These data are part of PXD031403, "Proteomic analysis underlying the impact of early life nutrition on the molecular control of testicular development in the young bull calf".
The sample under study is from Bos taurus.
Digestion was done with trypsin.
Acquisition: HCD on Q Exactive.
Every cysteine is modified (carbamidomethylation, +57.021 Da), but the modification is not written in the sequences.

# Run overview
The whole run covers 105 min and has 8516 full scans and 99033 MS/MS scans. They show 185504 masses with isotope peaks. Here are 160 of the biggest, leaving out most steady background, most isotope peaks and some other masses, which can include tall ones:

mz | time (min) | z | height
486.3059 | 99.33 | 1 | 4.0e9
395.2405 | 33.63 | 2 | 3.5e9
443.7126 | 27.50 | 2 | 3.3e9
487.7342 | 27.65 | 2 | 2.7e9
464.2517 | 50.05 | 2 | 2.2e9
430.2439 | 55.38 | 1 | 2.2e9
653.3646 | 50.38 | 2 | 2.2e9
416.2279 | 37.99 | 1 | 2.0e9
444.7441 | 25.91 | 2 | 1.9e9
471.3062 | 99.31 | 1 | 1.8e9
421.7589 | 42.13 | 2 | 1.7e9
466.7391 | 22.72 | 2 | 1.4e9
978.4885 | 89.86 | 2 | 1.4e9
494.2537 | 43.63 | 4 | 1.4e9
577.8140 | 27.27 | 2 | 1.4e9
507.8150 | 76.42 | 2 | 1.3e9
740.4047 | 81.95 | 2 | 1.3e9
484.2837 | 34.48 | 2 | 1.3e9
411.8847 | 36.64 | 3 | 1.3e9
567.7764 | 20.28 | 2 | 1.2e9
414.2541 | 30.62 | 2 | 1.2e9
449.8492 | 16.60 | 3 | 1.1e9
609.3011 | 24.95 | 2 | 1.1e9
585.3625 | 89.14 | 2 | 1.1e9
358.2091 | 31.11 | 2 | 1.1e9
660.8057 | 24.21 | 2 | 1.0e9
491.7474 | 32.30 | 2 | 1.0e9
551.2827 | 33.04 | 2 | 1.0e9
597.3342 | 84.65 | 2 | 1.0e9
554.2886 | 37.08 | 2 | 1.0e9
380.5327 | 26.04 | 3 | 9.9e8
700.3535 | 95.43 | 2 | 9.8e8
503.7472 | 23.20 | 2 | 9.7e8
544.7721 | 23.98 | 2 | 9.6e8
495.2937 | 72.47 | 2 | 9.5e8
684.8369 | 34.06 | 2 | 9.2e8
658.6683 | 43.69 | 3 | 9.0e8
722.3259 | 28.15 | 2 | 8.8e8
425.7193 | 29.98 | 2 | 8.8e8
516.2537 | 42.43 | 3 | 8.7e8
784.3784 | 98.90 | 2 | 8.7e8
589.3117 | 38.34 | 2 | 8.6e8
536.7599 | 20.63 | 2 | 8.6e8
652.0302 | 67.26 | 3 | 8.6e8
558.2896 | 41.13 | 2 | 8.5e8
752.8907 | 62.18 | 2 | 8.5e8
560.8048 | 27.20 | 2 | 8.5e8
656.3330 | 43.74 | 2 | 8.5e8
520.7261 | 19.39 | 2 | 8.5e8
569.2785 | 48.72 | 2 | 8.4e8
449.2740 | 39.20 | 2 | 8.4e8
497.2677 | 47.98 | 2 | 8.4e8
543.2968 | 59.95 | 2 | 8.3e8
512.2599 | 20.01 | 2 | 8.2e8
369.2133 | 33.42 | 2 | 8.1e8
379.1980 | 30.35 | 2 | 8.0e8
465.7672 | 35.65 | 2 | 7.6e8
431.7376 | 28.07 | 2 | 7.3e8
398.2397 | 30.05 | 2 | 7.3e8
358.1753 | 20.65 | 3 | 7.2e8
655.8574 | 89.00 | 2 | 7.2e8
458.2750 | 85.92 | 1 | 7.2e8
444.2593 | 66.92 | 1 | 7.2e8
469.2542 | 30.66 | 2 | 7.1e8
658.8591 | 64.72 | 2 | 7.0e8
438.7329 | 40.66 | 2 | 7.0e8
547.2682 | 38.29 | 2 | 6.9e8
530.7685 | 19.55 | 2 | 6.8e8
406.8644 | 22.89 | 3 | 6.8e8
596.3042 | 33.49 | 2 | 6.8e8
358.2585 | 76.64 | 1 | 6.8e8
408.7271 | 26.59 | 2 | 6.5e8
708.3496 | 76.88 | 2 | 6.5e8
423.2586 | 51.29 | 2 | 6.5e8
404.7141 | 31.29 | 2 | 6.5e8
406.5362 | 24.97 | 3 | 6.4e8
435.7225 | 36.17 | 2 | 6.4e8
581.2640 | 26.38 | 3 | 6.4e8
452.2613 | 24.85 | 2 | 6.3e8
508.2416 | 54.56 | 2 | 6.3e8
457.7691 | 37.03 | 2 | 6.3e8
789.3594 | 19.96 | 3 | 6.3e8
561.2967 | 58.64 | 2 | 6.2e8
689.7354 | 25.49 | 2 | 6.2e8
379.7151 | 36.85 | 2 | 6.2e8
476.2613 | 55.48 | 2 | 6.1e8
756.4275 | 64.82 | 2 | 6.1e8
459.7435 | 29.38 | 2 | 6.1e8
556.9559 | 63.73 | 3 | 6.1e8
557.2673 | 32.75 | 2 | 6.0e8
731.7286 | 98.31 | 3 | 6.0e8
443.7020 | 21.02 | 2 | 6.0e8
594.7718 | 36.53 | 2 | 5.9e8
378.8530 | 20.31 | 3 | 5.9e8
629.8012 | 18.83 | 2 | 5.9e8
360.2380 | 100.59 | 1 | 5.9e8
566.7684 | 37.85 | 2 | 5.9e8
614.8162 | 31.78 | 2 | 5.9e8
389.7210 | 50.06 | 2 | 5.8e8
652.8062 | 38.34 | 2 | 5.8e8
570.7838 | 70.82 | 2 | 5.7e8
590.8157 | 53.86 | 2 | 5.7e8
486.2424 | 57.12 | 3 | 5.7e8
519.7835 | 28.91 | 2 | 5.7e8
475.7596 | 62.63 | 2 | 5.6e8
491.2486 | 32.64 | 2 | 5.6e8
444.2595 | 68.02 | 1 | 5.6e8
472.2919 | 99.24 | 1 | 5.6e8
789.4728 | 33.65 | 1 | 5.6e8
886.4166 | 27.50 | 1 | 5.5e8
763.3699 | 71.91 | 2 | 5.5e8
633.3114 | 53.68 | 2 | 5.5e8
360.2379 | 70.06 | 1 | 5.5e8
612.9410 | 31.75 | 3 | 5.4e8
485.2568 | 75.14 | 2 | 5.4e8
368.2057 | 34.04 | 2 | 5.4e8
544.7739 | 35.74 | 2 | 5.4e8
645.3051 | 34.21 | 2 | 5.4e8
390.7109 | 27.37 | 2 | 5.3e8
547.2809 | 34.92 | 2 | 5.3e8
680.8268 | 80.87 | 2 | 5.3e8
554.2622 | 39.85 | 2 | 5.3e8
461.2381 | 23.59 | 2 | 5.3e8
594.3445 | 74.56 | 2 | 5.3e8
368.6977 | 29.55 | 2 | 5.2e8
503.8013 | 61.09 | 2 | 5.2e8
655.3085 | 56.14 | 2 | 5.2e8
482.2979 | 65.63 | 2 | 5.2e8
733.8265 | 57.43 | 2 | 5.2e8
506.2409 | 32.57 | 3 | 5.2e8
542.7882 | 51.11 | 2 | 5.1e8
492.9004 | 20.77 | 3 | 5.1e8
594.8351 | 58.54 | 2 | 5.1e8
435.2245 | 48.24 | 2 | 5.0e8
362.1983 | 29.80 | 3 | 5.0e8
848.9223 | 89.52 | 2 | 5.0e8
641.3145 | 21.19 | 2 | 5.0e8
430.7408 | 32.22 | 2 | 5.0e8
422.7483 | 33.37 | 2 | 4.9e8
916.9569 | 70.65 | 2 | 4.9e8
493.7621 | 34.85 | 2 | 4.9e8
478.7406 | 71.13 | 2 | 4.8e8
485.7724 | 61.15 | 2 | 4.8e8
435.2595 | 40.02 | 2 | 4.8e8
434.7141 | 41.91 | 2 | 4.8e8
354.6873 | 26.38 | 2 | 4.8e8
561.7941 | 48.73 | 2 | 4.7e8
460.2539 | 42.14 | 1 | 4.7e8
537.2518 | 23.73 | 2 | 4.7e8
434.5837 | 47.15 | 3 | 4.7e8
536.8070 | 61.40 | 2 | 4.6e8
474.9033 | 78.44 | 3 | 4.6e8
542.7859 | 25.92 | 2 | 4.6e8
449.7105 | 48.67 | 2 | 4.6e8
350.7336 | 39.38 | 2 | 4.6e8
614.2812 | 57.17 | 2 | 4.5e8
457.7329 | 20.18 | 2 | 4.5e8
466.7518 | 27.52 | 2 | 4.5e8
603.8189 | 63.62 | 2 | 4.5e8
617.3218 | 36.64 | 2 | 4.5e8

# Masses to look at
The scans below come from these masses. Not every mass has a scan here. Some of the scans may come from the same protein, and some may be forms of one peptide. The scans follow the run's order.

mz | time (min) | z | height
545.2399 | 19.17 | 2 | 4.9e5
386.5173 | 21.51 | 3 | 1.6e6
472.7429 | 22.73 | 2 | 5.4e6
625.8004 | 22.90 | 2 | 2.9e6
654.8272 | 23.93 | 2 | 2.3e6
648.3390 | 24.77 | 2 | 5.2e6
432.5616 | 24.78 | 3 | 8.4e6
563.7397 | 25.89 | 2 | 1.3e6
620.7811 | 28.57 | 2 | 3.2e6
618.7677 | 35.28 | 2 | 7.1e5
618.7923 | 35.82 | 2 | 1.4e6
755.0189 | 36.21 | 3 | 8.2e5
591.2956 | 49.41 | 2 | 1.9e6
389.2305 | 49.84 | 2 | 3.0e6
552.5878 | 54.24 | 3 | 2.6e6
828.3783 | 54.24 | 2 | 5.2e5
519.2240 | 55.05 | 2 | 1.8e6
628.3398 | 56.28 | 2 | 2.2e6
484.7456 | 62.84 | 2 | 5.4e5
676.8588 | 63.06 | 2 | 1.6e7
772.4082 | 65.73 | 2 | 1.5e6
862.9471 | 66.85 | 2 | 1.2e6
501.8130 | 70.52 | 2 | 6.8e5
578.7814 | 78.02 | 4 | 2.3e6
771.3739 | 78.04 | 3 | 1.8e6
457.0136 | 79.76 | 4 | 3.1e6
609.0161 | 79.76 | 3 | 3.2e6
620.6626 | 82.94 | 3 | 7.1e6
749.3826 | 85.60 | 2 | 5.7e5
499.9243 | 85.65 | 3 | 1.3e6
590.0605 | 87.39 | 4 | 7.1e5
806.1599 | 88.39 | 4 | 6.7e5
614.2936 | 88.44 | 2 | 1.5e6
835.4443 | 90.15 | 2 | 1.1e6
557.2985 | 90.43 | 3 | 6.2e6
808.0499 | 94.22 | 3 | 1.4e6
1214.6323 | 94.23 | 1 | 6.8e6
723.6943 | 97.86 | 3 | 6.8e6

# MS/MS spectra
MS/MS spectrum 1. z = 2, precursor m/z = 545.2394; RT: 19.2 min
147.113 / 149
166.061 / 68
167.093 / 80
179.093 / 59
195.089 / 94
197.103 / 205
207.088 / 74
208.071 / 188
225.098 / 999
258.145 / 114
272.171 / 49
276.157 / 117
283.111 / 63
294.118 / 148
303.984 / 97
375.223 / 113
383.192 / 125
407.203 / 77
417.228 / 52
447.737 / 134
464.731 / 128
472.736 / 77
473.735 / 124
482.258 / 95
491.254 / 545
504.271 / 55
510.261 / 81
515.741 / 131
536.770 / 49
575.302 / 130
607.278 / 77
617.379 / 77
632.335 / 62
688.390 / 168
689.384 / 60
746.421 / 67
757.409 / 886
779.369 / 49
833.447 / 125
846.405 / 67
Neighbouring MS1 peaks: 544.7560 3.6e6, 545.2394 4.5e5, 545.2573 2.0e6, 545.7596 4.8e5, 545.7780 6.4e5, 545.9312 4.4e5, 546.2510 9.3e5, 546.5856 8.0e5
Top candidate: M[Oxidation]YM[Oxidation]QVETR (90%)
Protein: Cytochrome b-245 chaperone 1 (CYBC1, Q3SZM3)
Peaks accounted for: 504.27 -> y4, 632.34 -> y5 +Q, 779.37 -> y6 +M[Oxidation], 283.11 -> a2

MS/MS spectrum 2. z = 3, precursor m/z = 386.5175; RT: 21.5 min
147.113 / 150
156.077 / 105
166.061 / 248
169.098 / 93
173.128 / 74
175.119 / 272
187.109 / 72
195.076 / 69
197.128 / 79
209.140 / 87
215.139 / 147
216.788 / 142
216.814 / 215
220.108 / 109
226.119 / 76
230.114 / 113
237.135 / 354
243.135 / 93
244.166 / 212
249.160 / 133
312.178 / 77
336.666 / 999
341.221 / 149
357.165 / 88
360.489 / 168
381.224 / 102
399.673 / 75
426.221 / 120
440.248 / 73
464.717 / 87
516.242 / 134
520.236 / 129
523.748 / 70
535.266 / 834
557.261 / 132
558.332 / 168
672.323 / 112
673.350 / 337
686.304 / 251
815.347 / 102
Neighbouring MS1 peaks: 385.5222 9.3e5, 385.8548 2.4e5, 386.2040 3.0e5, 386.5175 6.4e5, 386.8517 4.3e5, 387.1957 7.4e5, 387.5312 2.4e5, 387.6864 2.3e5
Top candidate: TQLEEMNHR (99%)
Protein: Nesprin-2 (SYNE2, F1MF78)
Peaks accounted for: 175.12 -> y1 +R, 312.18 -> y2 +H, 426.22 -> y3 +N, 557.26 -> y4 +M, 686.30 -> y5 +E, 815.35 -> y6 +E, 464.72 -> y7(2+) +L, 230.11 -> b2 +TQ, 520.24 -> y8-17(2+)

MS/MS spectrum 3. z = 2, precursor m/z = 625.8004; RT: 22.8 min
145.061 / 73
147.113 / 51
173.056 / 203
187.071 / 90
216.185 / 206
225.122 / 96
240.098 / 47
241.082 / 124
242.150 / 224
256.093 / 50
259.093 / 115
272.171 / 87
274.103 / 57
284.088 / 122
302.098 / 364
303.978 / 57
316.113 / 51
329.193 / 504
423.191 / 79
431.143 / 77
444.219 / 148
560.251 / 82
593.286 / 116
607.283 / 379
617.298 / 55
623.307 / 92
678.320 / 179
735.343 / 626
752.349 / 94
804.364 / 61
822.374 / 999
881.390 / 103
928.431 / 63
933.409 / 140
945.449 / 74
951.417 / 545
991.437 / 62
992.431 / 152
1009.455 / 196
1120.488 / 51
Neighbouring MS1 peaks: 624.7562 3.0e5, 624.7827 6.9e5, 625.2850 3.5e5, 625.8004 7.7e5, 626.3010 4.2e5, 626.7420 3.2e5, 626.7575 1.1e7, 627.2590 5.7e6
Top candidate: LQQEESIM[Oxidation]EK (99%)
Protein: Nesprin-2 (SYNE2, F1MF78)
Peaks accounted for: 147.11 -> y1 +K, 423.19 -> y3 +M[Oxidation]E, 623.31 -> y5 +SI, 752.35 -> y6 +E, 881.39 -> y7 +E, 1009.46 -> y8 +Q, 242.15 -> b2 +LQ, 945.45 -> y8-64, 991.44 -> y8-18, 992.43 -> y8-17, 1120.49 -> y9-17, 560.25 -> y9-18(2+), 225.12 -> b2-17
Probable co-eluting peptide: DGEESGAYDGPR/2 at m/z 626.76, with 173.06 -> b2, 272.17 -> y2, 302.10 -> b3, 329.19 -> y3, 431.14 -> b4, 444.22 -> y4, 607.28 -> y5, 678.32 -> y6, 735.34 -> y7, 822.37 -> y8, 951.42 -> y9

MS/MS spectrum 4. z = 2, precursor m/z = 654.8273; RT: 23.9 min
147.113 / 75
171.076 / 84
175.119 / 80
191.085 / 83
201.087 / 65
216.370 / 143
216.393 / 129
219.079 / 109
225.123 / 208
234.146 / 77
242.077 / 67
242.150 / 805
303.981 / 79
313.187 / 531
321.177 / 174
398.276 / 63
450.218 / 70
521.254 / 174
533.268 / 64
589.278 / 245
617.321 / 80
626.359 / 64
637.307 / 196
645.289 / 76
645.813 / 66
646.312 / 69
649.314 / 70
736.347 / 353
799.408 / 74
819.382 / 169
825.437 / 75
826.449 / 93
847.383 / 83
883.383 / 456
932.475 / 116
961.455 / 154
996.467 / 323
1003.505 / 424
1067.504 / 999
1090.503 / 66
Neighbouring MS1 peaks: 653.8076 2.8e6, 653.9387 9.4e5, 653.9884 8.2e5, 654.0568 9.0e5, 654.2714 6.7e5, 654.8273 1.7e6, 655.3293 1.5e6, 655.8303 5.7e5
Top candidate: IQAIM[Oxidation]SQAESSK (99%)
Protein: Nesprin-2 (SYNE2, F1MF78)
Peaks accounted for: 147.11 -> y1 +K, 234.15 -> y2 +S, 321.18 -> y3 +S, 450.22 -> y4 +E, 521.25 -> y5 +A, 649.31 -> y6 +Q, 736.35 -> y7 +S, 883.38 -> y8 +M[Oxidation], 996.47 -> y9 +I, 1067.50 -> y10 +A, 242.15 -> b2 +IQ, 313.19 -> b3 +A, 819.38 -> y8-64, 1003.51 -> y10-64, 589.28 -> y11-18(2+), 225.12 -> b2-17, 646.31 -> precursor-17(2+), 201.09 -> int(AE)

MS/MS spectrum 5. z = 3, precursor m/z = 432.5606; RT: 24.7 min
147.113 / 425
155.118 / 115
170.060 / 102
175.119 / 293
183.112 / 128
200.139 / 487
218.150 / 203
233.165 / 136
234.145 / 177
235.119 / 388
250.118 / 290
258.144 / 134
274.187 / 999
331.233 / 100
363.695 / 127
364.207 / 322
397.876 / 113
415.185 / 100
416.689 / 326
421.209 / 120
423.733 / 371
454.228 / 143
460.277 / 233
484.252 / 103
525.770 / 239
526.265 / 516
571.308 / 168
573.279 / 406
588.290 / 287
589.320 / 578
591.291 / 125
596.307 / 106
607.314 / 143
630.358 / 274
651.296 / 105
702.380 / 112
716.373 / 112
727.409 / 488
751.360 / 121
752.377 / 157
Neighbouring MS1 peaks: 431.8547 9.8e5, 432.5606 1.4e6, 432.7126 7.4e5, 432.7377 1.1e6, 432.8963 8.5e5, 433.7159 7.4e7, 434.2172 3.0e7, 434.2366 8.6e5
Top candidate: NIQDVHNQISK (90%)
Protein: Nesprin-2 (SYNE2, F1MF78)
Peaks accounted for: 147.11 -> y1 +K, 234.15 -> y2 +S, 589.32 -> y5 +NQI, 363.70 -> y6(2+) +H, 525.77 -> y9-18(2+), 526.27 -> y9-17(2+), 200.14 -> a2

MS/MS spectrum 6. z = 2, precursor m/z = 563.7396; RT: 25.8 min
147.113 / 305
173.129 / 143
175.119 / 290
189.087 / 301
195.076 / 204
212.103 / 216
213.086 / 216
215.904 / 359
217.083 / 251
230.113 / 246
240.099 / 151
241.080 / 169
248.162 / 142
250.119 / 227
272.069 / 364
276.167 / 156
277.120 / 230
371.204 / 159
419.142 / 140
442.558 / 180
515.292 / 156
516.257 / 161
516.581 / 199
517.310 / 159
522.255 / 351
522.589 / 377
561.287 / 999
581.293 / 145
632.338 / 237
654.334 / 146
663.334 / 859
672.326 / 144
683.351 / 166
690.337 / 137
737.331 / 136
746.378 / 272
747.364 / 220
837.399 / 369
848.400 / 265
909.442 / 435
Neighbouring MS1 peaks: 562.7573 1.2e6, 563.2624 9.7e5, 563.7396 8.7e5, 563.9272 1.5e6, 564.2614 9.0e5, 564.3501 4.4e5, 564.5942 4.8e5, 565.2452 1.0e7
Top candidate: ECFEPSETK (99%)
Protein: Nesprin-2 (SYNE2, F1MF78)
Peaks accounted for: 147.11 -> y1 +K, 248.16 -> y2 +T, 561.29 -> y5 +PSE, 690.34 -> y6 +E, 837.40 -> y7 +F, 672.33 -> y6-18, 272.07 -> b2-18, 419.14 -> b3-18

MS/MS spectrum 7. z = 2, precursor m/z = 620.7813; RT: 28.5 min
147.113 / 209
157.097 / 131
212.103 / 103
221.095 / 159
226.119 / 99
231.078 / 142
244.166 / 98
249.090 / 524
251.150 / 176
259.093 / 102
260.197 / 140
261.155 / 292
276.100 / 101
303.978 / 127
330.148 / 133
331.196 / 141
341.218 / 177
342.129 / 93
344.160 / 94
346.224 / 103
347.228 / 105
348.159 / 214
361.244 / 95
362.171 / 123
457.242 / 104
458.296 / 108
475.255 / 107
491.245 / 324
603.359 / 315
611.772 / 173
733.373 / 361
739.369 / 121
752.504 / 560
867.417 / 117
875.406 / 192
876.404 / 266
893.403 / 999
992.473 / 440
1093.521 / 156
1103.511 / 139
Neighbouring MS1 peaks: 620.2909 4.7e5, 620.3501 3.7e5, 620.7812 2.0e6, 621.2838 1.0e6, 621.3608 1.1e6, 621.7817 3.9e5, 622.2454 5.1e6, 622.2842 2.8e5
Top candidate: M[Oxidation]TVCLETENK (99%)
Protein: Biliverdin reductase A (BLVRA, A0AAA9T1Q1)
Peaks accounted for: 147.11 -> y1 +K, 261.16 -> y2 +N, 491.25 -> y4 +TE, 733.37 -> y6 +LE, 893.40 -> y7 +C, 992.47 -> y8 +V, 1093.52 -> y9 +T, 249.09 -> b2 +M[Oxidation]T, 348.16 -> b3 +V, 231.08 -> b2-18, 330.15 -> b3-18, 221.10 -> a2, 611.77 -> precursor-18(2+)

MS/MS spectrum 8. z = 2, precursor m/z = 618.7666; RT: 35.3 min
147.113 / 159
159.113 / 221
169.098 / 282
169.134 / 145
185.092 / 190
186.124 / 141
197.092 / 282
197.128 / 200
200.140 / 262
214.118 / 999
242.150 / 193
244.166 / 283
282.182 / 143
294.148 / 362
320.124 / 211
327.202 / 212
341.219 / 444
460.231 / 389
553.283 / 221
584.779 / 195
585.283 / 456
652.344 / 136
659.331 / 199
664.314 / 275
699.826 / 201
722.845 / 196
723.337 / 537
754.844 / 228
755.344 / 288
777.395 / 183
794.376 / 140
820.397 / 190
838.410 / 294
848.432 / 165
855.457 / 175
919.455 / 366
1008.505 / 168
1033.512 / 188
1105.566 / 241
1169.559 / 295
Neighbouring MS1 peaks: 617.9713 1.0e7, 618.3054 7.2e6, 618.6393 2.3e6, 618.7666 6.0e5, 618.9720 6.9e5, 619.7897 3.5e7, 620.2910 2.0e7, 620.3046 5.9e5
Top candidate: YDYGTLDNM[Oxidation]K at M+1 (40%)
Protein: Maltase-glucoamylase (MGAM, A0ABI0NWJ5), if the peptide is right
Peaks accounted for: 147.11 -> y1 +K, 294.15 -> y2 +M[Oxidation], 794.38 -> y7

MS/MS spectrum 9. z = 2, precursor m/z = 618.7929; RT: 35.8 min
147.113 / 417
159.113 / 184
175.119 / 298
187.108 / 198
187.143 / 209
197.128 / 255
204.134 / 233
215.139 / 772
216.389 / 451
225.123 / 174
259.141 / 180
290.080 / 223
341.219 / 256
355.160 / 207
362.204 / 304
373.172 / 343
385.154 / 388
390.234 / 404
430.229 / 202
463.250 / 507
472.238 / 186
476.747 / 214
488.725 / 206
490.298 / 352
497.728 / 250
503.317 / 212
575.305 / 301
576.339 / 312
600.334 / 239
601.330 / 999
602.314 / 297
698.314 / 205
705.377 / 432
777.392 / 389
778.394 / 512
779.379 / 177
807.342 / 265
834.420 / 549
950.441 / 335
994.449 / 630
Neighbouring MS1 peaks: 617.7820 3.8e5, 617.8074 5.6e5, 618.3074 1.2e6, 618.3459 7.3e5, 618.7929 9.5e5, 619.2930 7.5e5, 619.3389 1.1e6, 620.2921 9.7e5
Top candidate: ELCEELTSQK (99%)
Protein: Nesprin-2 (SYNE2, F1MF78)
Peaks accounted for: 147.11 -> y1 +K, 362.20 -> y3 +SQ, 463.25 -> y4 +T, 576.34 -> y5 +L, 705.38 -> y6 +E, 834.42 -> y7 +E, 994.45 -> y8 +C, 497.73 -> y8(2+), 488.73 -> y8-18(2+), 225.12 -> b2-18, 385.15 -> b3-18, 215.14 -> a2, 430.23 -> int(LTSQ)

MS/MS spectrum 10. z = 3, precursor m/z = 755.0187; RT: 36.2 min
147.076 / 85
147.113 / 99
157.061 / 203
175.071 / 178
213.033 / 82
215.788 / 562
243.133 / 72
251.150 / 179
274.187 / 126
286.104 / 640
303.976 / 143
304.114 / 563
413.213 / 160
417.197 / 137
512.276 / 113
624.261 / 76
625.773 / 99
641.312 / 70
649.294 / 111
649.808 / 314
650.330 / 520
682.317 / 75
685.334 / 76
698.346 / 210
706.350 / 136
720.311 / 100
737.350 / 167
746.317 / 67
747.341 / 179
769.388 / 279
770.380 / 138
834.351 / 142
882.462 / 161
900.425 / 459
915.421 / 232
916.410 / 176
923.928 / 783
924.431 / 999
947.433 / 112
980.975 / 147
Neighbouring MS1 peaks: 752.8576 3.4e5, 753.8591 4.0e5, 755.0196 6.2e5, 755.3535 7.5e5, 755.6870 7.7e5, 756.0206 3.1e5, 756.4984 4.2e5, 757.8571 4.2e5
Top candidate: SSELPENHNQNIMAGEVHEK (99%)
Protein: Nesprin-2 (SYNE2, F1MF78)
Peaks accounted for: 147.11 -> y1 +K, 413.21 -> y3 +HE, 512.28 -> y4 +V, 698.35 -> y6 +GE, 769.39 -> y7 +A, 900.43 -> y8 +M, 685.33 -> y12(2+), 923.93 -> y16(2+), 175.07 -> b2 +SS, 304.11 -> b3 +E, 417.20 -> b4 +L, 625.77 -> b11(2+), 682.32 -> b12(2+) +I, 915.42 -> y16-17(2+), 157.06 -> b2-18, 286.10 -> b3-18, 147.08 -> a2, 243.13 -> int(EL), 924.43 -> y16(2+)+i

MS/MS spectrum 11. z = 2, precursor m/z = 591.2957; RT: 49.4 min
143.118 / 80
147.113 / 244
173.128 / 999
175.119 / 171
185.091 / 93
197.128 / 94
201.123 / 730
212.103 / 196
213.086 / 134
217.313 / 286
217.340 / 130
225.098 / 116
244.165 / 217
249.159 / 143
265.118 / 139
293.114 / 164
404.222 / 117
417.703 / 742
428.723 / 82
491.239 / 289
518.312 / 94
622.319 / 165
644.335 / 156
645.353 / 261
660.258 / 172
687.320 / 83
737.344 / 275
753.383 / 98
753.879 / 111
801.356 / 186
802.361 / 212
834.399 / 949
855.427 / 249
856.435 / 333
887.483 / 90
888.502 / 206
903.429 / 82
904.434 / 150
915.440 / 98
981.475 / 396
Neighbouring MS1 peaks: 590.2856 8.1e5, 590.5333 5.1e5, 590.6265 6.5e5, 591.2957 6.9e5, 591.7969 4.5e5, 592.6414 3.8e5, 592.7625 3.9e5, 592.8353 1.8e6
Top candidate: TVFPDYTNPK (99%)
Protein: Maltase-glucoamylase (MGAM, A0ABI0NWJ5)
Peaks accounted for: 147.11 -> y1 +K, 244.17 -> y2 +P, 622.32 -> y5 +YTN, 737.34 -> y6 +D, 834.40 -> y7 +P, 417.70 -> y7(2+), 981.48 -> y8 +F, 491.24 -> y8(2+), 201.12 -> b2 +TV, 173.13 -> a2, 185.09 -> int(PD-28), 212.10 -> int(NP), 213.09 -> int(PD), 265.12 -> int(YT)

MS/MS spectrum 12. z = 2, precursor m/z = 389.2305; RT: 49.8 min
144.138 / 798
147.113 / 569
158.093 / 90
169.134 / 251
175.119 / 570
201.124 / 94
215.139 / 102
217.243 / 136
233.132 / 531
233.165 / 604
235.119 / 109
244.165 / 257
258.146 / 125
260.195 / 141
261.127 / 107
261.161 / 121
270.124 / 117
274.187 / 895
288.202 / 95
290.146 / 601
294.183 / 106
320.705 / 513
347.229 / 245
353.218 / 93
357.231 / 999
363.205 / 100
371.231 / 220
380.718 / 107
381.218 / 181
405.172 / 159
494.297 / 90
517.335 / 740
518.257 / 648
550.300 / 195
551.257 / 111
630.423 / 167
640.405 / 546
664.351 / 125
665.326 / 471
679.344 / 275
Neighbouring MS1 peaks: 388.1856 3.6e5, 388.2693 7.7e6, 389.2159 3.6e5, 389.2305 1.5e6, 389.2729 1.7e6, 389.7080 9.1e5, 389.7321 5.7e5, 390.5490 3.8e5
Top candidate: M[Oxidation]LGISIK (98%)
Protein: Nesprin-2 (SYNE2, F1MF78)
Peaks accounted for: 147.11 -> y1 +K, 260.20 -> y2 +I, 347.23 -> y3 +S, 517.34 -> y5 +GI, 630.42 -> y6 +L, 261.13 -> b2 +M[Oxidation]L, 233.13 -> a2, 357.23 -> precursor-64(2+), 380.72 -> precursor-17(2+), 258.15 -> int(GIS), 371.23 -> int(LGIS)

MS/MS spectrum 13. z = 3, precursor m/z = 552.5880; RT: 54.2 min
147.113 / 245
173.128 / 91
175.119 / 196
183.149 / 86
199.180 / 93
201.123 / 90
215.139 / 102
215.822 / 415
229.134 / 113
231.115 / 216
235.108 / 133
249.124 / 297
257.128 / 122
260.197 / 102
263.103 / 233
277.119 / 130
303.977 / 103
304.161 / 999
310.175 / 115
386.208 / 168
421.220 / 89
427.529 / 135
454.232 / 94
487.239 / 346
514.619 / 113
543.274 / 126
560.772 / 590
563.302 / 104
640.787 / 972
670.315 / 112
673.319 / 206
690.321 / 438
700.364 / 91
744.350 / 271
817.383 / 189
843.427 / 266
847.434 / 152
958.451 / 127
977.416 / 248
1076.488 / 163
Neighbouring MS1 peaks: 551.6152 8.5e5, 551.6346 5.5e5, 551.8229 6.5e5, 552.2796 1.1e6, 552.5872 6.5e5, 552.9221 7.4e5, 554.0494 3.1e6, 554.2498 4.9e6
Top candidate: EFVCFSDRPVDER (99%)
Protein: Nesprin-2 (SYNE2, F1MF78)
Peaks accounted for: 175.12 -> y1 +R, 304.16 -> y2 +E, 386.21 -> y6(2+), 487.24 -> y8(2+) +SD, 560.77 -> y9(2+) +F, 640.79 -> y10(2+) +C, 427.53 -> y10(3+), 690.32 -> y11(2+) +V, 277.12 -> b2 +EF, 249.12 -> a2, 235.11 -> int(FS)
Probable co-eluting peptide: FDVAAEYYK/2 at m/z 553.26, with 147.11 -> y1, 263.10 -> b2, 310.18 -> y2, 673.32 -> y5, 744.35 -> y6, 843.43 -> y7, 958.45 -> y8

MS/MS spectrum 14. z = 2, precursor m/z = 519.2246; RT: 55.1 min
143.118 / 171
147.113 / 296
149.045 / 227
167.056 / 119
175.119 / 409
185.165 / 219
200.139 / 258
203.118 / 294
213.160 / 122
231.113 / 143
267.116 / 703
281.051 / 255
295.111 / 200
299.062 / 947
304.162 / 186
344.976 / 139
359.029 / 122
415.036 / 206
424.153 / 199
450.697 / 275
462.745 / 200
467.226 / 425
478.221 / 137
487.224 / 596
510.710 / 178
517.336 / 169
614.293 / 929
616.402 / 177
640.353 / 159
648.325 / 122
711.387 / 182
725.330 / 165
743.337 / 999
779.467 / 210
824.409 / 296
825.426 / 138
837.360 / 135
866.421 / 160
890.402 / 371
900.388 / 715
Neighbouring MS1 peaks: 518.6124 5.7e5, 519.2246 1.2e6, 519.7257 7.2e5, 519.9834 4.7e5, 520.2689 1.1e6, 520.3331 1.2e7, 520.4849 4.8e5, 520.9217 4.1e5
Top candidate: M[Oxidation]FEFYER (99%)
Protein: NADH dehydrogenase [ubiquinone] iron-sulfur protein 2, mitochondrial (NDUFS2, P17694)
Peaks accounted for: 175.12 -> y1 +R, 304.16 -> y2 +E, 467.23 -> y3 +Y, 614.29 -> y4 +F, 743.34 -> y5 +E, 890.40 -> y6 +F, 295.11 -> b2 +M[Oxidation]F, 424.15 -> b3 +E, 725.33 -> y5-18, 231.11 -> b2-64, 267.12 -> a2, 487.22 -> precursor-64(2+), 510.71 -> precursor-17(2+)

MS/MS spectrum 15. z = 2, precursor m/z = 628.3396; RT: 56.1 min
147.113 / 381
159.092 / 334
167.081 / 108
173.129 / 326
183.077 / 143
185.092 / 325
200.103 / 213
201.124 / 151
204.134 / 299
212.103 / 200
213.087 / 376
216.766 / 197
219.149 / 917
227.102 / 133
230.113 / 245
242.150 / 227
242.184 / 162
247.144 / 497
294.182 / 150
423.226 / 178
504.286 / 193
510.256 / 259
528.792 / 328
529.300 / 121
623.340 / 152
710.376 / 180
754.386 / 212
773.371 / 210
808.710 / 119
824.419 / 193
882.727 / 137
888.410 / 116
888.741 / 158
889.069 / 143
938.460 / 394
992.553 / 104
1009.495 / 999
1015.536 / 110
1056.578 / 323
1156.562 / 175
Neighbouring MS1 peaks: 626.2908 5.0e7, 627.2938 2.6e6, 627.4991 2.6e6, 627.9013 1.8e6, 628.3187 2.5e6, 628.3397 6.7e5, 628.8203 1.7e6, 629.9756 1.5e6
Top candidate: AQPEVNLPLM[Oxidation]K (90%)
Protein: Nesprin-2 (SYNE2, F1MF78)
Peaks accounted for: 147.11 -> y1 +K, 504.29 -> y4 +PLM[Oxidation], 1056.58 -> y9, 528.79 -> y9(2+), 200.10 -> b2 +AQ, 183.08 -> b2-17
Probable co-eluting peptide: VFANNSLSFEK/2 at m/z 628.32, with 247.14 -> b2, 423.23 -> y3, 510.26 -> y4, 623.34 -> y5, 710.38 -> y6, 824.42 -> y7, 938.46 -> y8, 1009.50 -> y9, 1156.56 -> y10

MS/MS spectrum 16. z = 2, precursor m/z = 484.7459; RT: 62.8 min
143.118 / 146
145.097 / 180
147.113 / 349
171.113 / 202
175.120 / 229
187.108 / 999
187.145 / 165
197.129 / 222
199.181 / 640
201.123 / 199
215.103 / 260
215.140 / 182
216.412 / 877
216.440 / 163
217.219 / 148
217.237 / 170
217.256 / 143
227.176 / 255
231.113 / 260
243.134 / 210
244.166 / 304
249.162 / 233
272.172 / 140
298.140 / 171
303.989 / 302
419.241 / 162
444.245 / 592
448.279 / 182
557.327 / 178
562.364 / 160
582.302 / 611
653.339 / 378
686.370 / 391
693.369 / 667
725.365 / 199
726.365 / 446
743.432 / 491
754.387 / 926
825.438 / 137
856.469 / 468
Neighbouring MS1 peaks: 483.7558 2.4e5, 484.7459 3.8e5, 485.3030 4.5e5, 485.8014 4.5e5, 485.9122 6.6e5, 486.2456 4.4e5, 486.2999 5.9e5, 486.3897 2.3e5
Top candidate: DVTAYFPR (99%)
Protein: Maltase-glucoamylase (MGAM, A0ABI0NWJ5)
Peaks accounted for: 175.12 -> y1 +R, 272.17 -> y2 +P, 419.24 -> y3 +F, 582.30 -> y4 +Y, 653.34 -> y5 +A, 754.39 -> y6 +T, 215.10 -> b2 +DV, 298.14 -> b3-18, 187.11 -> a2

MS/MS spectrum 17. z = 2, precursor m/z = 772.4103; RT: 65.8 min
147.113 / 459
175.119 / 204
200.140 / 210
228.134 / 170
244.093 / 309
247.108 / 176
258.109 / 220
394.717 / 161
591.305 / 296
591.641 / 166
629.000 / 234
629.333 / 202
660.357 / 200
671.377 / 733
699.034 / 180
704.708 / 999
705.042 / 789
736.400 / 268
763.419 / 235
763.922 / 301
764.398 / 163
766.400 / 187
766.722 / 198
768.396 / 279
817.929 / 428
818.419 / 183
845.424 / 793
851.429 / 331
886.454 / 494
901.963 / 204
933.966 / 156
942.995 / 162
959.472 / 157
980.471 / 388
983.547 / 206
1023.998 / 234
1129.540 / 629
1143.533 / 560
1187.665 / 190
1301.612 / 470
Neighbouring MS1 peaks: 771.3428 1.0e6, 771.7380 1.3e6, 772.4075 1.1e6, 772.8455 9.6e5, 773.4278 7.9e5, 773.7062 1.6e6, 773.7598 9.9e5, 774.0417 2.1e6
Top candidate: QEVGFALQPGLQEK (90%)
Protein: Nesprin-2 (SYNE2, F1MF78)
Peaks accounted for: 147.11 -> y1 +K, 671.38 -> y6, 983.55 -> y9 +ALQ, 1187.67 -> y11 +GF, 258.11 -> b2 +QE, 763.42 -> precursor-18(2+), 763.92 -> precursor-18(2+)+i
Probable co-eluting peptide: DQGTYEDYVEGLR/2 at m/z 772.85, with 175.12 -> y1, 244.09 -> b2, 736.40 -> y6, 851.43 -> y7, 980.47 -> y8, 1143.53 -> y9

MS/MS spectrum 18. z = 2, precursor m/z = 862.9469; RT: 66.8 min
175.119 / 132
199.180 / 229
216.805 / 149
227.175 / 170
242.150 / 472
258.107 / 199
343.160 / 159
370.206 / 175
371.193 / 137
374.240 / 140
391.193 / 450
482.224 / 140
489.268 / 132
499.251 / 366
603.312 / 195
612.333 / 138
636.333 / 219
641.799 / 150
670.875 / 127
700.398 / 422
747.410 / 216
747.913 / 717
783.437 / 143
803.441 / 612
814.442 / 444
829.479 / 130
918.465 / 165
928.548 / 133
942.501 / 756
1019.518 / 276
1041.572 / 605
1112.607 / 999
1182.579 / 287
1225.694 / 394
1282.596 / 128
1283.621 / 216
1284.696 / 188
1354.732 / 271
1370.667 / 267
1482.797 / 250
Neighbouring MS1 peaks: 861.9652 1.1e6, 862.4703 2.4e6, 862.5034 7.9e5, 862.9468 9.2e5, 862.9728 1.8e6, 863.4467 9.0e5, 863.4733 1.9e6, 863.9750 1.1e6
Top candidate: ILQSTYTDPNNLAFK (99%)
Protein: Maltase-glucoamylase (MGAM, A0ABI0NWJ5)
Peaks accounted for: 803.44 -> y7, 918.47 -> y8 +D, 1182.58 -> y10 +YT, 1283.62 -> y11 +T, 1370.67 -> y12 +S, 227.18 -> b2 +IL, 1019.52 -> b9, 199.18 -> a2

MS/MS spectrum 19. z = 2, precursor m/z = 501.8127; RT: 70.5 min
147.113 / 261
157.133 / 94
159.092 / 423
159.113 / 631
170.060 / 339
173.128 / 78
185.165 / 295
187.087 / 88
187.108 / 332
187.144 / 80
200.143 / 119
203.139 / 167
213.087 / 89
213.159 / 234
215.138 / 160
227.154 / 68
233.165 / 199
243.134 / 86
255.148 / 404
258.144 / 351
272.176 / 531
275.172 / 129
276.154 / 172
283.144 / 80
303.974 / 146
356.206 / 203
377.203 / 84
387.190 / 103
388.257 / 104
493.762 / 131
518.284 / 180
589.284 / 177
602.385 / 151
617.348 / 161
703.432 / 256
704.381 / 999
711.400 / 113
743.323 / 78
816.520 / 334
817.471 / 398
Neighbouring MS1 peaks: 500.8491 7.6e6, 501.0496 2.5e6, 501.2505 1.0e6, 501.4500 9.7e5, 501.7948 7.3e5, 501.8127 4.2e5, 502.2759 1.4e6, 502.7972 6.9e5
Top candidate: SVLTTLIQK (99%)
Protein: Nesprin-2 (SYNE2, F1MF78)
Peaks accounted for: 147.11 -> y1 +K, 275.17 -> y2 +Q, 388.26 -> y3 +I, 602.39 -> y5 +TL, 703.43 -> y6 +T, 816.52 -> y7 +L, 187.11 -> b2 +SV, 258.14 -> y2-17, 159.11 -> a2
Probable co-eluting peptide: WLSVLEEK/2 at m/z 502.28, with 276.15 -> y2, 518.28 -> y4, 617.35 -> y5, 704.38 -> y6, 817.47 -> y7

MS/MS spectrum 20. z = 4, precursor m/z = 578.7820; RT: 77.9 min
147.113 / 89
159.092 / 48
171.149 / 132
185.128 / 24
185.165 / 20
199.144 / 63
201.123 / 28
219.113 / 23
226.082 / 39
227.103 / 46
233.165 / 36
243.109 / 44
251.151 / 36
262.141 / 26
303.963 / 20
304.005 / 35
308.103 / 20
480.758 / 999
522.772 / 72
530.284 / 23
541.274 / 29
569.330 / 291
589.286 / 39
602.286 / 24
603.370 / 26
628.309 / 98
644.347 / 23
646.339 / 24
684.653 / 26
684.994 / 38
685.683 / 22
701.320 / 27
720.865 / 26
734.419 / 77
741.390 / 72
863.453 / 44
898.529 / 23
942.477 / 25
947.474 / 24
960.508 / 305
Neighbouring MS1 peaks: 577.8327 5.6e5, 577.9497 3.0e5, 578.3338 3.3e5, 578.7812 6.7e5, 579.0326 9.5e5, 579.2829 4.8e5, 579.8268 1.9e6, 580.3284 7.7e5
Top candidate: NQWDNTLHLANTYLSHQEK (90%)
Protein: Nesprin-2 (SYNE2, F1MF78)
Peaks accounted for: 147.11 -> y1 +K, 541.27 -> y4 +HQE, 628.31 -> y5 +S, 741.39 -> y6 +L, 720.87 -> y12(2+), 243.11 -> b2 +NQ, 226.08 -> b2-17, 159.09 -> immonium W

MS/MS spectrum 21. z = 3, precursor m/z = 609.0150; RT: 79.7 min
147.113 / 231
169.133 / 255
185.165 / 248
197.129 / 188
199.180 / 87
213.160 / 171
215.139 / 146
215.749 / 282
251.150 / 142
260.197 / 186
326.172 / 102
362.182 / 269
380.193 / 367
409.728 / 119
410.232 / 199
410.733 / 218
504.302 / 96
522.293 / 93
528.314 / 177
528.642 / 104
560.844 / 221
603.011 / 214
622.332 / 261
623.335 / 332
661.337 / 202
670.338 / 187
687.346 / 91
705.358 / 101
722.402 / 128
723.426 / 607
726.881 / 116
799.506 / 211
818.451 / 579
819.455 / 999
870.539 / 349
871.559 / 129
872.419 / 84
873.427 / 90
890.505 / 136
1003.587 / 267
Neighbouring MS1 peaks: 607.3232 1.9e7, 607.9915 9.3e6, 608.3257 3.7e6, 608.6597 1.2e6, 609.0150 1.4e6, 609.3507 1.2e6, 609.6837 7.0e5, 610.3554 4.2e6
Top candidate: ELHPLDLHAAQNIILK (99%)
Protein: Nesprin-2 (SYNE2, F1MF78)
Peaks accounted for: 147.11 -> y1 +K, 260.20 -> y2 +L, 799.51 -> y7, 870.54 -> y8 +A, 504.30 -> y9(2+) +H, 560.84 -> y10(2+) +L, 723.43 -> y13(2+) +PLD, 380.19 -> b3 +ELH, 705.36 -> b6 +PLD, 818.45 -> b7 +L, 409.73 -> b7(2+), 670.34 -> b12(2+), 726.88 -> b13(2+) +I, 362.18 -> b3-18, 687.35 -> b6-18, 661.34 -> b12-18(2+), 215.14 -> a2, 603.01 -> precursor-18(3+), 251.15 -> int(LH), 326.17 -> int(PLD)

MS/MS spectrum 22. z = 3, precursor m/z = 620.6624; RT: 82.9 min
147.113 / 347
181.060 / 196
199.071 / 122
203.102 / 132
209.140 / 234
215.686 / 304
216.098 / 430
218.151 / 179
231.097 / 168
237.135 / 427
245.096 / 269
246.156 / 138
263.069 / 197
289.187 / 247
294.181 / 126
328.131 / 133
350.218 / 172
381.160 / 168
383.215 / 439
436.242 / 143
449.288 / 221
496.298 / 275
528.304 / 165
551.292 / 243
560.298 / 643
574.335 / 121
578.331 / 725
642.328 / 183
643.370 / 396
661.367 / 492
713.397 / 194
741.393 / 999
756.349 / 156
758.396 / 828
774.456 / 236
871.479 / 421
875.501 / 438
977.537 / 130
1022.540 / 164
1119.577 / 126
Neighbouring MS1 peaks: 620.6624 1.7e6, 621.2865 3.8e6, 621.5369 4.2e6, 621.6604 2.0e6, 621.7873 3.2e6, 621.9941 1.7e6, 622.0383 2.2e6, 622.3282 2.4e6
Top candidate: HVLVEYPM[Oxidation]TLSWVAAK (99%)
Protein: Biliverdin reductase A (BLVRA, A0AAA9T1Q1)
Peaks accounted for: 147.11 -> y1 +K, 218.15 -> y2 +A, 289.19 -> y3 +A, 574.34 -> y5 +WV, 661.37 -> y6 +S, 774.46 -> y7 +L, 875.50 -> y8 +T, 1022.54 -> y9 +M[Oxidation], 560.30 -> y10(2+) +P, 237.14 -> b2 +HV, 350.22 -> b3 +L, 449.29 -> b4 +V, 578.33 -> b5 +E, 741.39 -> b6 +Y, 551.29 -> y10-18(2+), 209.14 -> a2, 713.40 -> a6, 245.10 -> int(PM[Oxidation])

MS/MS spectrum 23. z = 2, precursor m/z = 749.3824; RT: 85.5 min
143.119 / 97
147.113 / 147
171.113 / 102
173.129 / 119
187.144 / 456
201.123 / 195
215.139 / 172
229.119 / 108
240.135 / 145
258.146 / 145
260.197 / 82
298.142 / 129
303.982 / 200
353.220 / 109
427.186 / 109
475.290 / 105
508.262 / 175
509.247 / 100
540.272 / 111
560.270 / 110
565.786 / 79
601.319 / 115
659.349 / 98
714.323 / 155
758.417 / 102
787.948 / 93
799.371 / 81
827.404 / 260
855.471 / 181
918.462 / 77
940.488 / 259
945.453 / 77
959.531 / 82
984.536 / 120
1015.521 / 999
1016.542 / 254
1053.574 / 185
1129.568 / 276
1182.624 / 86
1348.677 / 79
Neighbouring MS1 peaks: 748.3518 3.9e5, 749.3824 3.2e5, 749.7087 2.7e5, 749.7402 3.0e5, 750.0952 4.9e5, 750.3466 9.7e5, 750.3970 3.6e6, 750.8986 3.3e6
Top candidate: ESVELLLEDWHK (99%)
Protein: Nesprin-2 (SYNE2, F1MF78)
Peaks accounted for: 147.11 -> y1 +K, 714.32 -> y5, 827.40 -> y6 +L, 940.49 -> y7 +L, 1053.57 -> y8 +L, 1182.62 -> y9 +E, 298.14 -> b3-18, 427.19 -> b4-18, 540.27 -> b5-18

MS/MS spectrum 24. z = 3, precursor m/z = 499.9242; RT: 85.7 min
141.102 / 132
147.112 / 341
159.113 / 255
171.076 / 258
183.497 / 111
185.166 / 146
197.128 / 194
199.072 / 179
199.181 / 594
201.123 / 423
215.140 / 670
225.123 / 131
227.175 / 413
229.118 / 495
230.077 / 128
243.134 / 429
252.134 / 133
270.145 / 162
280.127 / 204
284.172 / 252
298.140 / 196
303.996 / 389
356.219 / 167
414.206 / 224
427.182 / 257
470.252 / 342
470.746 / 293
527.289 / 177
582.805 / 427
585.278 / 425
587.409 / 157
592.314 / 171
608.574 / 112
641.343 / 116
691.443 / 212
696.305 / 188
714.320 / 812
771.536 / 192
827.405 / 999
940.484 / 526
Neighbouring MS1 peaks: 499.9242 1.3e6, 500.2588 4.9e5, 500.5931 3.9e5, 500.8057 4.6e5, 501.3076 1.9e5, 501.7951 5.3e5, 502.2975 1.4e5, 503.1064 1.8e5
Same neutral mass as scan 23, in a different charge state and at about the same time. The peaks in common include scan 23's y1, y5, y6 and y7.
Top candidate: ESVELLLEDWHK (99%)
Protein: Nesprin-2 (SYNE2, F1MF78)
Peaks accounted for: 147.11 -> y1 +K, 284.17 -> y2 +H, 470.25 -> y3 +W, 585.28 -> y4 +D, 714.32 -> y5 +E, 827.41 -> y6 +L, 414.21 -> y6(2+), 940.48 -> y7 +L, 470.75 -> y7(2+), 527.29 -> y8(2+) +L, 641.34 -> y10(2+) +VE, 696.31 -> y5-18, 582.81 -> y9-18(2+), 199.07 -> b2-18, 298.14 -> b3-18, 427.18 -> b4-18, 199.18 -> int(LL-28), 201.12 -> int(VE-28), 215.14 -> int(EL-28), 225.12 -> int(EL-18), 227.18 -> int(LL), 229.12 -> int(VE), 243.13 -> int(EL), 356.22 -> int(ELL)

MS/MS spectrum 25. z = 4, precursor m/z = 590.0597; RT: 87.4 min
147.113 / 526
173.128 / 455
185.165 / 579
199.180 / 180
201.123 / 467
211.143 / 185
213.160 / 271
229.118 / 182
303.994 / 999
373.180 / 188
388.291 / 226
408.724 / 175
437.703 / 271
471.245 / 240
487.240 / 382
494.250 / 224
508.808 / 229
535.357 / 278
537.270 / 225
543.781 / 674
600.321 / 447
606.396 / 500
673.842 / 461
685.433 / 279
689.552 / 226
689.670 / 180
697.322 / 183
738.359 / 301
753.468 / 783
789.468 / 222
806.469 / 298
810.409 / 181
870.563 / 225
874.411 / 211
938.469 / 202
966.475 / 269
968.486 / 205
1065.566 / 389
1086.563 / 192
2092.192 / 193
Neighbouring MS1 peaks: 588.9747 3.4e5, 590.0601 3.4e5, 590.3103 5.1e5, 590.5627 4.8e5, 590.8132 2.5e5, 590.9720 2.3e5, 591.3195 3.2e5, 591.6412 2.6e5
Top candidate: VLHEEHVELLM[Oxidation]EEFAFLKK (99%)
Protein: Biliverdin reductase A (BLVRA, A0AAA9T1Q1)
Peaks accounted for: 147.11 -> y1 +K, 388.29 -> y3 +LK, 535.36 -> y4 +F, 606.40 -> y5 +A, 753.47 -> y6 +F, 213.16 -> b2 +VL, 373.18 -> b6(2+), 487.24 -> b8(2+) +VE, 1086.56 -> b9 +L, 543.78 -> b9(2+), 600.32 -> b10(2+) +L, 673.84 -> b11(2+) +M[Oxidation], 738.36 -> b12(2+) +E, 185.17 -> a2, 201.12 -> int(VE-28), 229.12 -> int(VE)

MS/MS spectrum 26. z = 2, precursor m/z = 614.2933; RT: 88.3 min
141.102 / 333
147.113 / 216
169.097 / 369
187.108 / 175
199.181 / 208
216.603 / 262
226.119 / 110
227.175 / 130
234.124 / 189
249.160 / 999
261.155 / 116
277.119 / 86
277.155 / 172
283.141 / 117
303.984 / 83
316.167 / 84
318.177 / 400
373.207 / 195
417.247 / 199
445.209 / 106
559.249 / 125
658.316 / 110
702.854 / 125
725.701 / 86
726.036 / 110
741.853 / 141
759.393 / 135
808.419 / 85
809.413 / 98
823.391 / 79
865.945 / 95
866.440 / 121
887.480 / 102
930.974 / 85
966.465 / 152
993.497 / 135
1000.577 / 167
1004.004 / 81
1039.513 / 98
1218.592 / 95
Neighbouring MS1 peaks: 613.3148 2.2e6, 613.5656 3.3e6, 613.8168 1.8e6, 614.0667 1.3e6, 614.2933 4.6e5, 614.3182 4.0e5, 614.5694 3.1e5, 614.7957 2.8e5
Top candidate: NFNDWFGSIK (60%)
Protein: Nesprin-2 (SYNE2, F1MF78), if the peptide is right
Peaks accounted for: 147.11 -> y1 +K, 966.47 -> y8, 234.12 -> a2

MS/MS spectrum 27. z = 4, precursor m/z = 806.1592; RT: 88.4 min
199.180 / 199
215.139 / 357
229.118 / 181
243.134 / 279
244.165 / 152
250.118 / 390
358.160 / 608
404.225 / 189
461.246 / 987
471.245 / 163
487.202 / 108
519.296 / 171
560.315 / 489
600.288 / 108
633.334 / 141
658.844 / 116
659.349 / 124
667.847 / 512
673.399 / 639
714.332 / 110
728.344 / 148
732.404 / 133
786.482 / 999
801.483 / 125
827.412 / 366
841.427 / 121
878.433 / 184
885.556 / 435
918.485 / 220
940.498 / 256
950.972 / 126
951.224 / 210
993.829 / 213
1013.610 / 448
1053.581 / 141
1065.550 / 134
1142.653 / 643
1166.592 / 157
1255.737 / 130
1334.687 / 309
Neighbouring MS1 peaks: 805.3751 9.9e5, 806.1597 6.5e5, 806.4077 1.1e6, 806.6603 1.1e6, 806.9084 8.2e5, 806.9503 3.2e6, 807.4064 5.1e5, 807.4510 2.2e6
Top candidate: IEDTLQM[Oxidation]DVQHVSSQESLQHVLTAGLQAK (60%)
Protein: Nesprin-2 (SYNE2, F1MF78), if the peptide is right
Peaks accounted for: 801.48 -> y8, 841.43 -> y23(3+), 993.83 -> y27(3+), 243.13 -> b2 +IE, 358.16 -> b3 +D, 215.14 -> a2

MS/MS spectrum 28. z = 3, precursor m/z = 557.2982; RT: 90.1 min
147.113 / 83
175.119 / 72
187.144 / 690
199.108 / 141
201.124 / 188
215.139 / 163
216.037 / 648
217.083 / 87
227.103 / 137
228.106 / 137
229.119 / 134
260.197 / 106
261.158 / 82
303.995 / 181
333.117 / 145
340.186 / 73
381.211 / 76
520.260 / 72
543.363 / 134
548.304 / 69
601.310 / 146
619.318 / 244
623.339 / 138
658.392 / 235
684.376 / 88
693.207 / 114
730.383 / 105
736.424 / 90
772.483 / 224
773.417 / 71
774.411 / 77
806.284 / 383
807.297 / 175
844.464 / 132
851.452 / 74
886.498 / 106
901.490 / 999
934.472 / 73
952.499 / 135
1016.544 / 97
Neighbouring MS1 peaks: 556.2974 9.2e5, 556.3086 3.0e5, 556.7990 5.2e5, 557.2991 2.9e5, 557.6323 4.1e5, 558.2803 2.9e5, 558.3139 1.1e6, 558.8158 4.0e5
Top candidate: HTPPSVVTDLFTDIK (99%)
Protein: Nesprin-2 (SYNE2, F1MF78)
Peaks accounted for: 147.11 -> y1 +K, 260.20 -> y2 +I, 623.34 -> y5 +FTD, 736.42 -> y6 +L, 851.45 -> y7 +D, 952.50 -> y8 +T, 619.32 -> b6, 934.47 -> b9 +VTD, 601.31 -> b6-18

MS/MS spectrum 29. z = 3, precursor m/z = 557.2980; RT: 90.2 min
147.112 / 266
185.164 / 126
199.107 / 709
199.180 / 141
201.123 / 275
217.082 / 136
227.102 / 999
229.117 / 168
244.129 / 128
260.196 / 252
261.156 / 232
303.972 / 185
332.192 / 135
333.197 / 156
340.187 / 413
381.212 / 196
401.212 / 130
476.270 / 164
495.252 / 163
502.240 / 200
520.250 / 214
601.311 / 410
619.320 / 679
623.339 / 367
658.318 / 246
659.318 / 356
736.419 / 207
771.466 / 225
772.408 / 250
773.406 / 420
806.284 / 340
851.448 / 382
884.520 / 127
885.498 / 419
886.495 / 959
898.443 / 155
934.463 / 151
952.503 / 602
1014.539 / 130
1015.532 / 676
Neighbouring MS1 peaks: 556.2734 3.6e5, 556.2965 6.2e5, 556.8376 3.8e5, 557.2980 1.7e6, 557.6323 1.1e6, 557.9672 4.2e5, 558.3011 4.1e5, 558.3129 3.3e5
The same precursor as scan 28 and at about the same time. Recurring here: scan 28's b6, b9, y1, y2, y5, y6, y7 and y8.
Top candidate: HTPPSVVTDLFTDIK (99%)
Protein: Nesprin-2 (SYNE2, F1MF78)
Peaks accounted for: 147.11 -> y1 +K, 260.20 -> y2 +I, 476.27 -> y4 +TD, 623.34 -> y5 +F, 736.42 -> y6 +L, 851.45 -> y7 +D, 952.50 -> y8 +T, 520.25 -> b5, 619.32 -> b6 +V, 934.46 -> b9 +VTD, 502.24 -> b5-18, 601.31 -> b6-18, 401.21 -> b8-18(2+), 381.21 -> int(PPSV)

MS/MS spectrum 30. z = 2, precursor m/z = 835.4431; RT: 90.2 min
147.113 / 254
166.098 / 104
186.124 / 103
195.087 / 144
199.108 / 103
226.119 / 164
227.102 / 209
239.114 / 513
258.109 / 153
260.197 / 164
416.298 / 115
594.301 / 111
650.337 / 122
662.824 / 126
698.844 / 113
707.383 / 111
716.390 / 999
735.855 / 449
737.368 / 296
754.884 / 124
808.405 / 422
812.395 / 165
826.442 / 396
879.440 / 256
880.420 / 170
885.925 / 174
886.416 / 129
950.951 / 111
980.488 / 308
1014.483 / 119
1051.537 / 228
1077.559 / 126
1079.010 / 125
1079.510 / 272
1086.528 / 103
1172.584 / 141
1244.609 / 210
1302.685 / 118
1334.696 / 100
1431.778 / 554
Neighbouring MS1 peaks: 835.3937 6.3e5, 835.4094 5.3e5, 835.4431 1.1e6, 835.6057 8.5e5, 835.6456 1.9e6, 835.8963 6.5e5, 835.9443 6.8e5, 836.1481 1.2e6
Top candidate: HTPPSVVTDLFTDIK (90%)
Protein: Nesprin-2 (SYNE2, F1MF78)
Peaks accounted for: 147.11 -> y1 +K, 260.20 -> y2 +I, 1431.78 -> y13, 716.39 -> y13(2+), 239.11 -> b2 +HT, 707.38 -> y13-18(2+), 826.44 -> precursor-18(2+)

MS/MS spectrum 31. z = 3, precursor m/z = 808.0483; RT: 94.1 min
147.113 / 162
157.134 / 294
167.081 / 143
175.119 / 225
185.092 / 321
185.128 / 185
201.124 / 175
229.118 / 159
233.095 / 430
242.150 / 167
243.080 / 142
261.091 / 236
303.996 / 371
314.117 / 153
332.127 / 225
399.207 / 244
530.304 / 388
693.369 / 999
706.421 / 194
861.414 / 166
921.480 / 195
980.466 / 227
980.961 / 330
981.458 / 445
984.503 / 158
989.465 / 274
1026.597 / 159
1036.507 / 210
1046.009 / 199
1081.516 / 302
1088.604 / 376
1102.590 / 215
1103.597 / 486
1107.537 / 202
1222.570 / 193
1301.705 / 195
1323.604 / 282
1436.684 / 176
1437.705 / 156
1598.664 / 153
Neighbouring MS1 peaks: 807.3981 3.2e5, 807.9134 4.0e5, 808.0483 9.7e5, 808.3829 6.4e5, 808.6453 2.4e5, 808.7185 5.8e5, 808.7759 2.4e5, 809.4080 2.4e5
Top candidate: EMAIQEFHLTDADDIYQNLR (99%)
Protein: Nesprin-2 (SYNE2, F1MF78)
Peaks accounted for: 175.12 -> y1 +R, 530.30 -> y4 +QNL, 693.37 -> y5 +Y, 921.48 -> y7 +DI, 1036.51 -> y8 +D, 1107.54 -> y9 +A, 1222.57 -> y10 +D, 1323.60 -> y11 +T, 1436.68 -> y12 +L, 989.47 -> y16(2+), 1046.01 -> y17(2+) +I, 1081.52 -> y18(2+) +A, 261.09 -> b2 +EM, 332.13 -> b3 +A, 980.47 -> y16-18(2+), 980.96 -> y16-17(2+), 243.08 -> b2-18, 314.12 -> b3-18, 1598.66 -> b14-18, 233.10 -> a2, 157.13 -> int(AI-28), 185.13 -> int(AI), 201.12 -> int(DI-28), 229.12 -> int(DI), 242.15 -> int(IQ), 981.46 -> y16-17(2+)+i

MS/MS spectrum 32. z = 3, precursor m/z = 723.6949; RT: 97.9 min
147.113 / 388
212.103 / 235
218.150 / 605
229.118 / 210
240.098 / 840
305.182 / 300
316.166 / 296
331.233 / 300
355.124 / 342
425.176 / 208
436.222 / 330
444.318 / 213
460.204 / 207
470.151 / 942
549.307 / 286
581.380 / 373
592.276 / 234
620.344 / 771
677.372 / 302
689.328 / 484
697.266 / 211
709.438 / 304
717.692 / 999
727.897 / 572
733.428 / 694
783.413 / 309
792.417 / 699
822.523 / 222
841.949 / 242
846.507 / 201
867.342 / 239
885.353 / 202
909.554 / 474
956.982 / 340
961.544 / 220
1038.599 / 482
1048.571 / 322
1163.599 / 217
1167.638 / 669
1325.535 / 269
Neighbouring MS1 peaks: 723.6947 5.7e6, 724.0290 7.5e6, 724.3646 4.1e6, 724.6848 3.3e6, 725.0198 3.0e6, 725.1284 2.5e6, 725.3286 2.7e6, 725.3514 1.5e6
Top candidate: QQDDVETSVEESLQHLIAK (99%)
Protein: Nesprin-2 (SYNE2, F1MF78)
Peaks accounted for: 147.11 -> y1 +K, 218.15 -> y2 +A, 331.23 -> y3 +I, 444.32 -> y4 +L, 581.38 -> y5 +H, 709.44 -> y6 +Q, 822.52 -> y7 +L, 909.55 -> y8 +S, 1038.60 -> y9 +E, 1167.64 -> y10 +E, 677.37 -> y12(2+) +SV, 727.90 -> y13(2+) +T, 792.42 -> y14(2+) +E, 841.95 -> y15(2+) +V, 956.98 -> y17(2+) +DD, 783.41 -> y14-18(2+), 240.10 -> b2-17, 355.12 -> b3-17, 470.15 -> b4-17, 885.35 -> b8-18, 717.69 -> precursor-18(3+), 229.12 -> int(VE)

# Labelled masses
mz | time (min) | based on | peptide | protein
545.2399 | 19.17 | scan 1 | M[Oxidation]YM[Oxidation]QVETR | CYBC1
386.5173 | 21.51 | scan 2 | TQLEEMNHR | SYNE2
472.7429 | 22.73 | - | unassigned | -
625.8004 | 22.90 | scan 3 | LQQEESIM[Oxidation]EK | SYNE2
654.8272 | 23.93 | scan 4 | IQAIM[Oxidation]SQAESSK | SYNE2
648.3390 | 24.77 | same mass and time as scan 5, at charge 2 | NIQDVHNQISK | SYNE2
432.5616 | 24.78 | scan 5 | NIQDVHNQISK | SYNE2
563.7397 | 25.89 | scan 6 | ECFEPSETK | SYNE2
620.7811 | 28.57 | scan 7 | M[Oxidation]TVCLETENK | BLVRA
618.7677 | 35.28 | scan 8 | YDYGTLDNM[Oxidation]K at M+1 (only a guess) | MGAM, if the peptide is right
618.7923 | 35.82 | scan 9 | ELCEELTSQK | SYNE2
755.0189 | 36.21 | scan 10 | SSELPENHNQNIMAGEVHEK | SYNE2
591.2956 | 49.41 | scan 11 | TVFPDYTNPK | MGAM
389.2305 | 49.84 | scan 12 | M[Oxidation]LGISIK | SYNE2
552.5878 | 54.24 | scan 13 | EFVCFSDRPVDER | SYNE2
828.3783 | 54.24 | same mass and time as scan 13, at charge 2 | EFVCFSDRPVDER | SYNE2
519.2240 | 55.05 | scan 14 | M[Oxidation]FEFYER | NDUFS2
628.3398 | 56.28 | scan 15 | AQPEVNLPLM[Oxidation]K | SYNE2
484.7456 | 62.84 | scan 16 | DVTAYFPR | MGAM
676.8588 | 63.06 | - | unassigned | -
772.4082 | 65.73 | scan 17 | QEVGFALQPGLQEK | SYNE2
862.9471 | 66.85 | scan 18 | ILQSTYTDPNNLAFK | MGAM
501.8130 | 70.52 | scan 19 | SVLTTLIQK | SYNE2
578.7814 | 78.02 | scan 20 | NQWDNTLHLANTYLSHQEK | SYNE2
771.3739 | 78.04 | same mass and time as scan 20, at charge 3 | NQWDNTLHLANTYLSHQEK | SYNE2
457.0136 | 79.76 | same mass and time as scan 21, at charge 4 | ELHPLDLHAAQNIILK | SYNE2
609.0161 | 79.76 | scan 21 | ELHPLDLHAAQNIILK | SYNE2
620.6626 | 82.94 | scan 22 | HVLVEYPM[Oxidation]TLSWVAAK | BLVRA
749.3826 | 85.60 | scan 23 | ESVELLLEDWHK | SYNE2
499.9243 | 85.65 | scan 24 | ESVELLLEDWHK | SYNE2
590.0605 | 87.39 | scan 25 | VLHEEHVELLM[Oxidation]EEFAFLKK | BLVRA
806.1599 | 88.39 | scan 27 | IEDTLQM[Oxidation]DVQHVSSQESLQHVLTAGLQAK (uncertain) | SYNE2, if the peptide is right
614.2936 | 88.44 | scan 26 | NFNDWFGSIK (uncertain) | SYNE2, if the peptide is right
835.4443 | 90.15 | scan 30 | HTPPSVVTDLFTDIK | SYNE2
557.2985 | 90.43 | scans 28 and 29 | HTPPSVVTDLFTDIK | SYNE2
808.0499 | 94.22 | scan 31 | EMAIQEFHLTDADDIYQNLR | SYNE2
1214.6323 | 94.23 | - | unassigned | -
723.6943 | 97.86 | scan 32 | QQDDVETSVEESLQHLIAK | SYNE2

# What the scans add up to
- Scans 2, 3, 4, 5, 6, 9, 10, 12, 13, 15, 17, 19, 20, 21, 23, 24, 28, 29, 30, 31 and 32: 18 peptides of Nesprin-2 (SYNE2, F1MF78). These scans cover residues 48-62, 513-524, 665-675, 705-724, 762-780, 1005-1014, 1101-1110, 1250-1269, 1295-1310, 1313-1321, 1390-1396, 1448-1458, 1551-1559, 1866-1874, 2103-2114, 2127-2145, 2171-2184 and 2277-2289 of its 6920 residues. Scans 26 and 27 may belong here too.
- Scans 7, 22 and 25: 3 peptides of Biliverdin reductase A (BLVRA, A0AAA9T1Q1). These scans cover residues 117-132, 144-162 and 225-234 of its 320 residues.
- Scans 11, 16 and 18: 3 peptides of Maltase-glucoamylase (MGAM, A0ABI0NWJ5). These scans cover residues 468-477, 858-872 and 1644-1651 of its 1850 residues. Scan 8 may belong here too.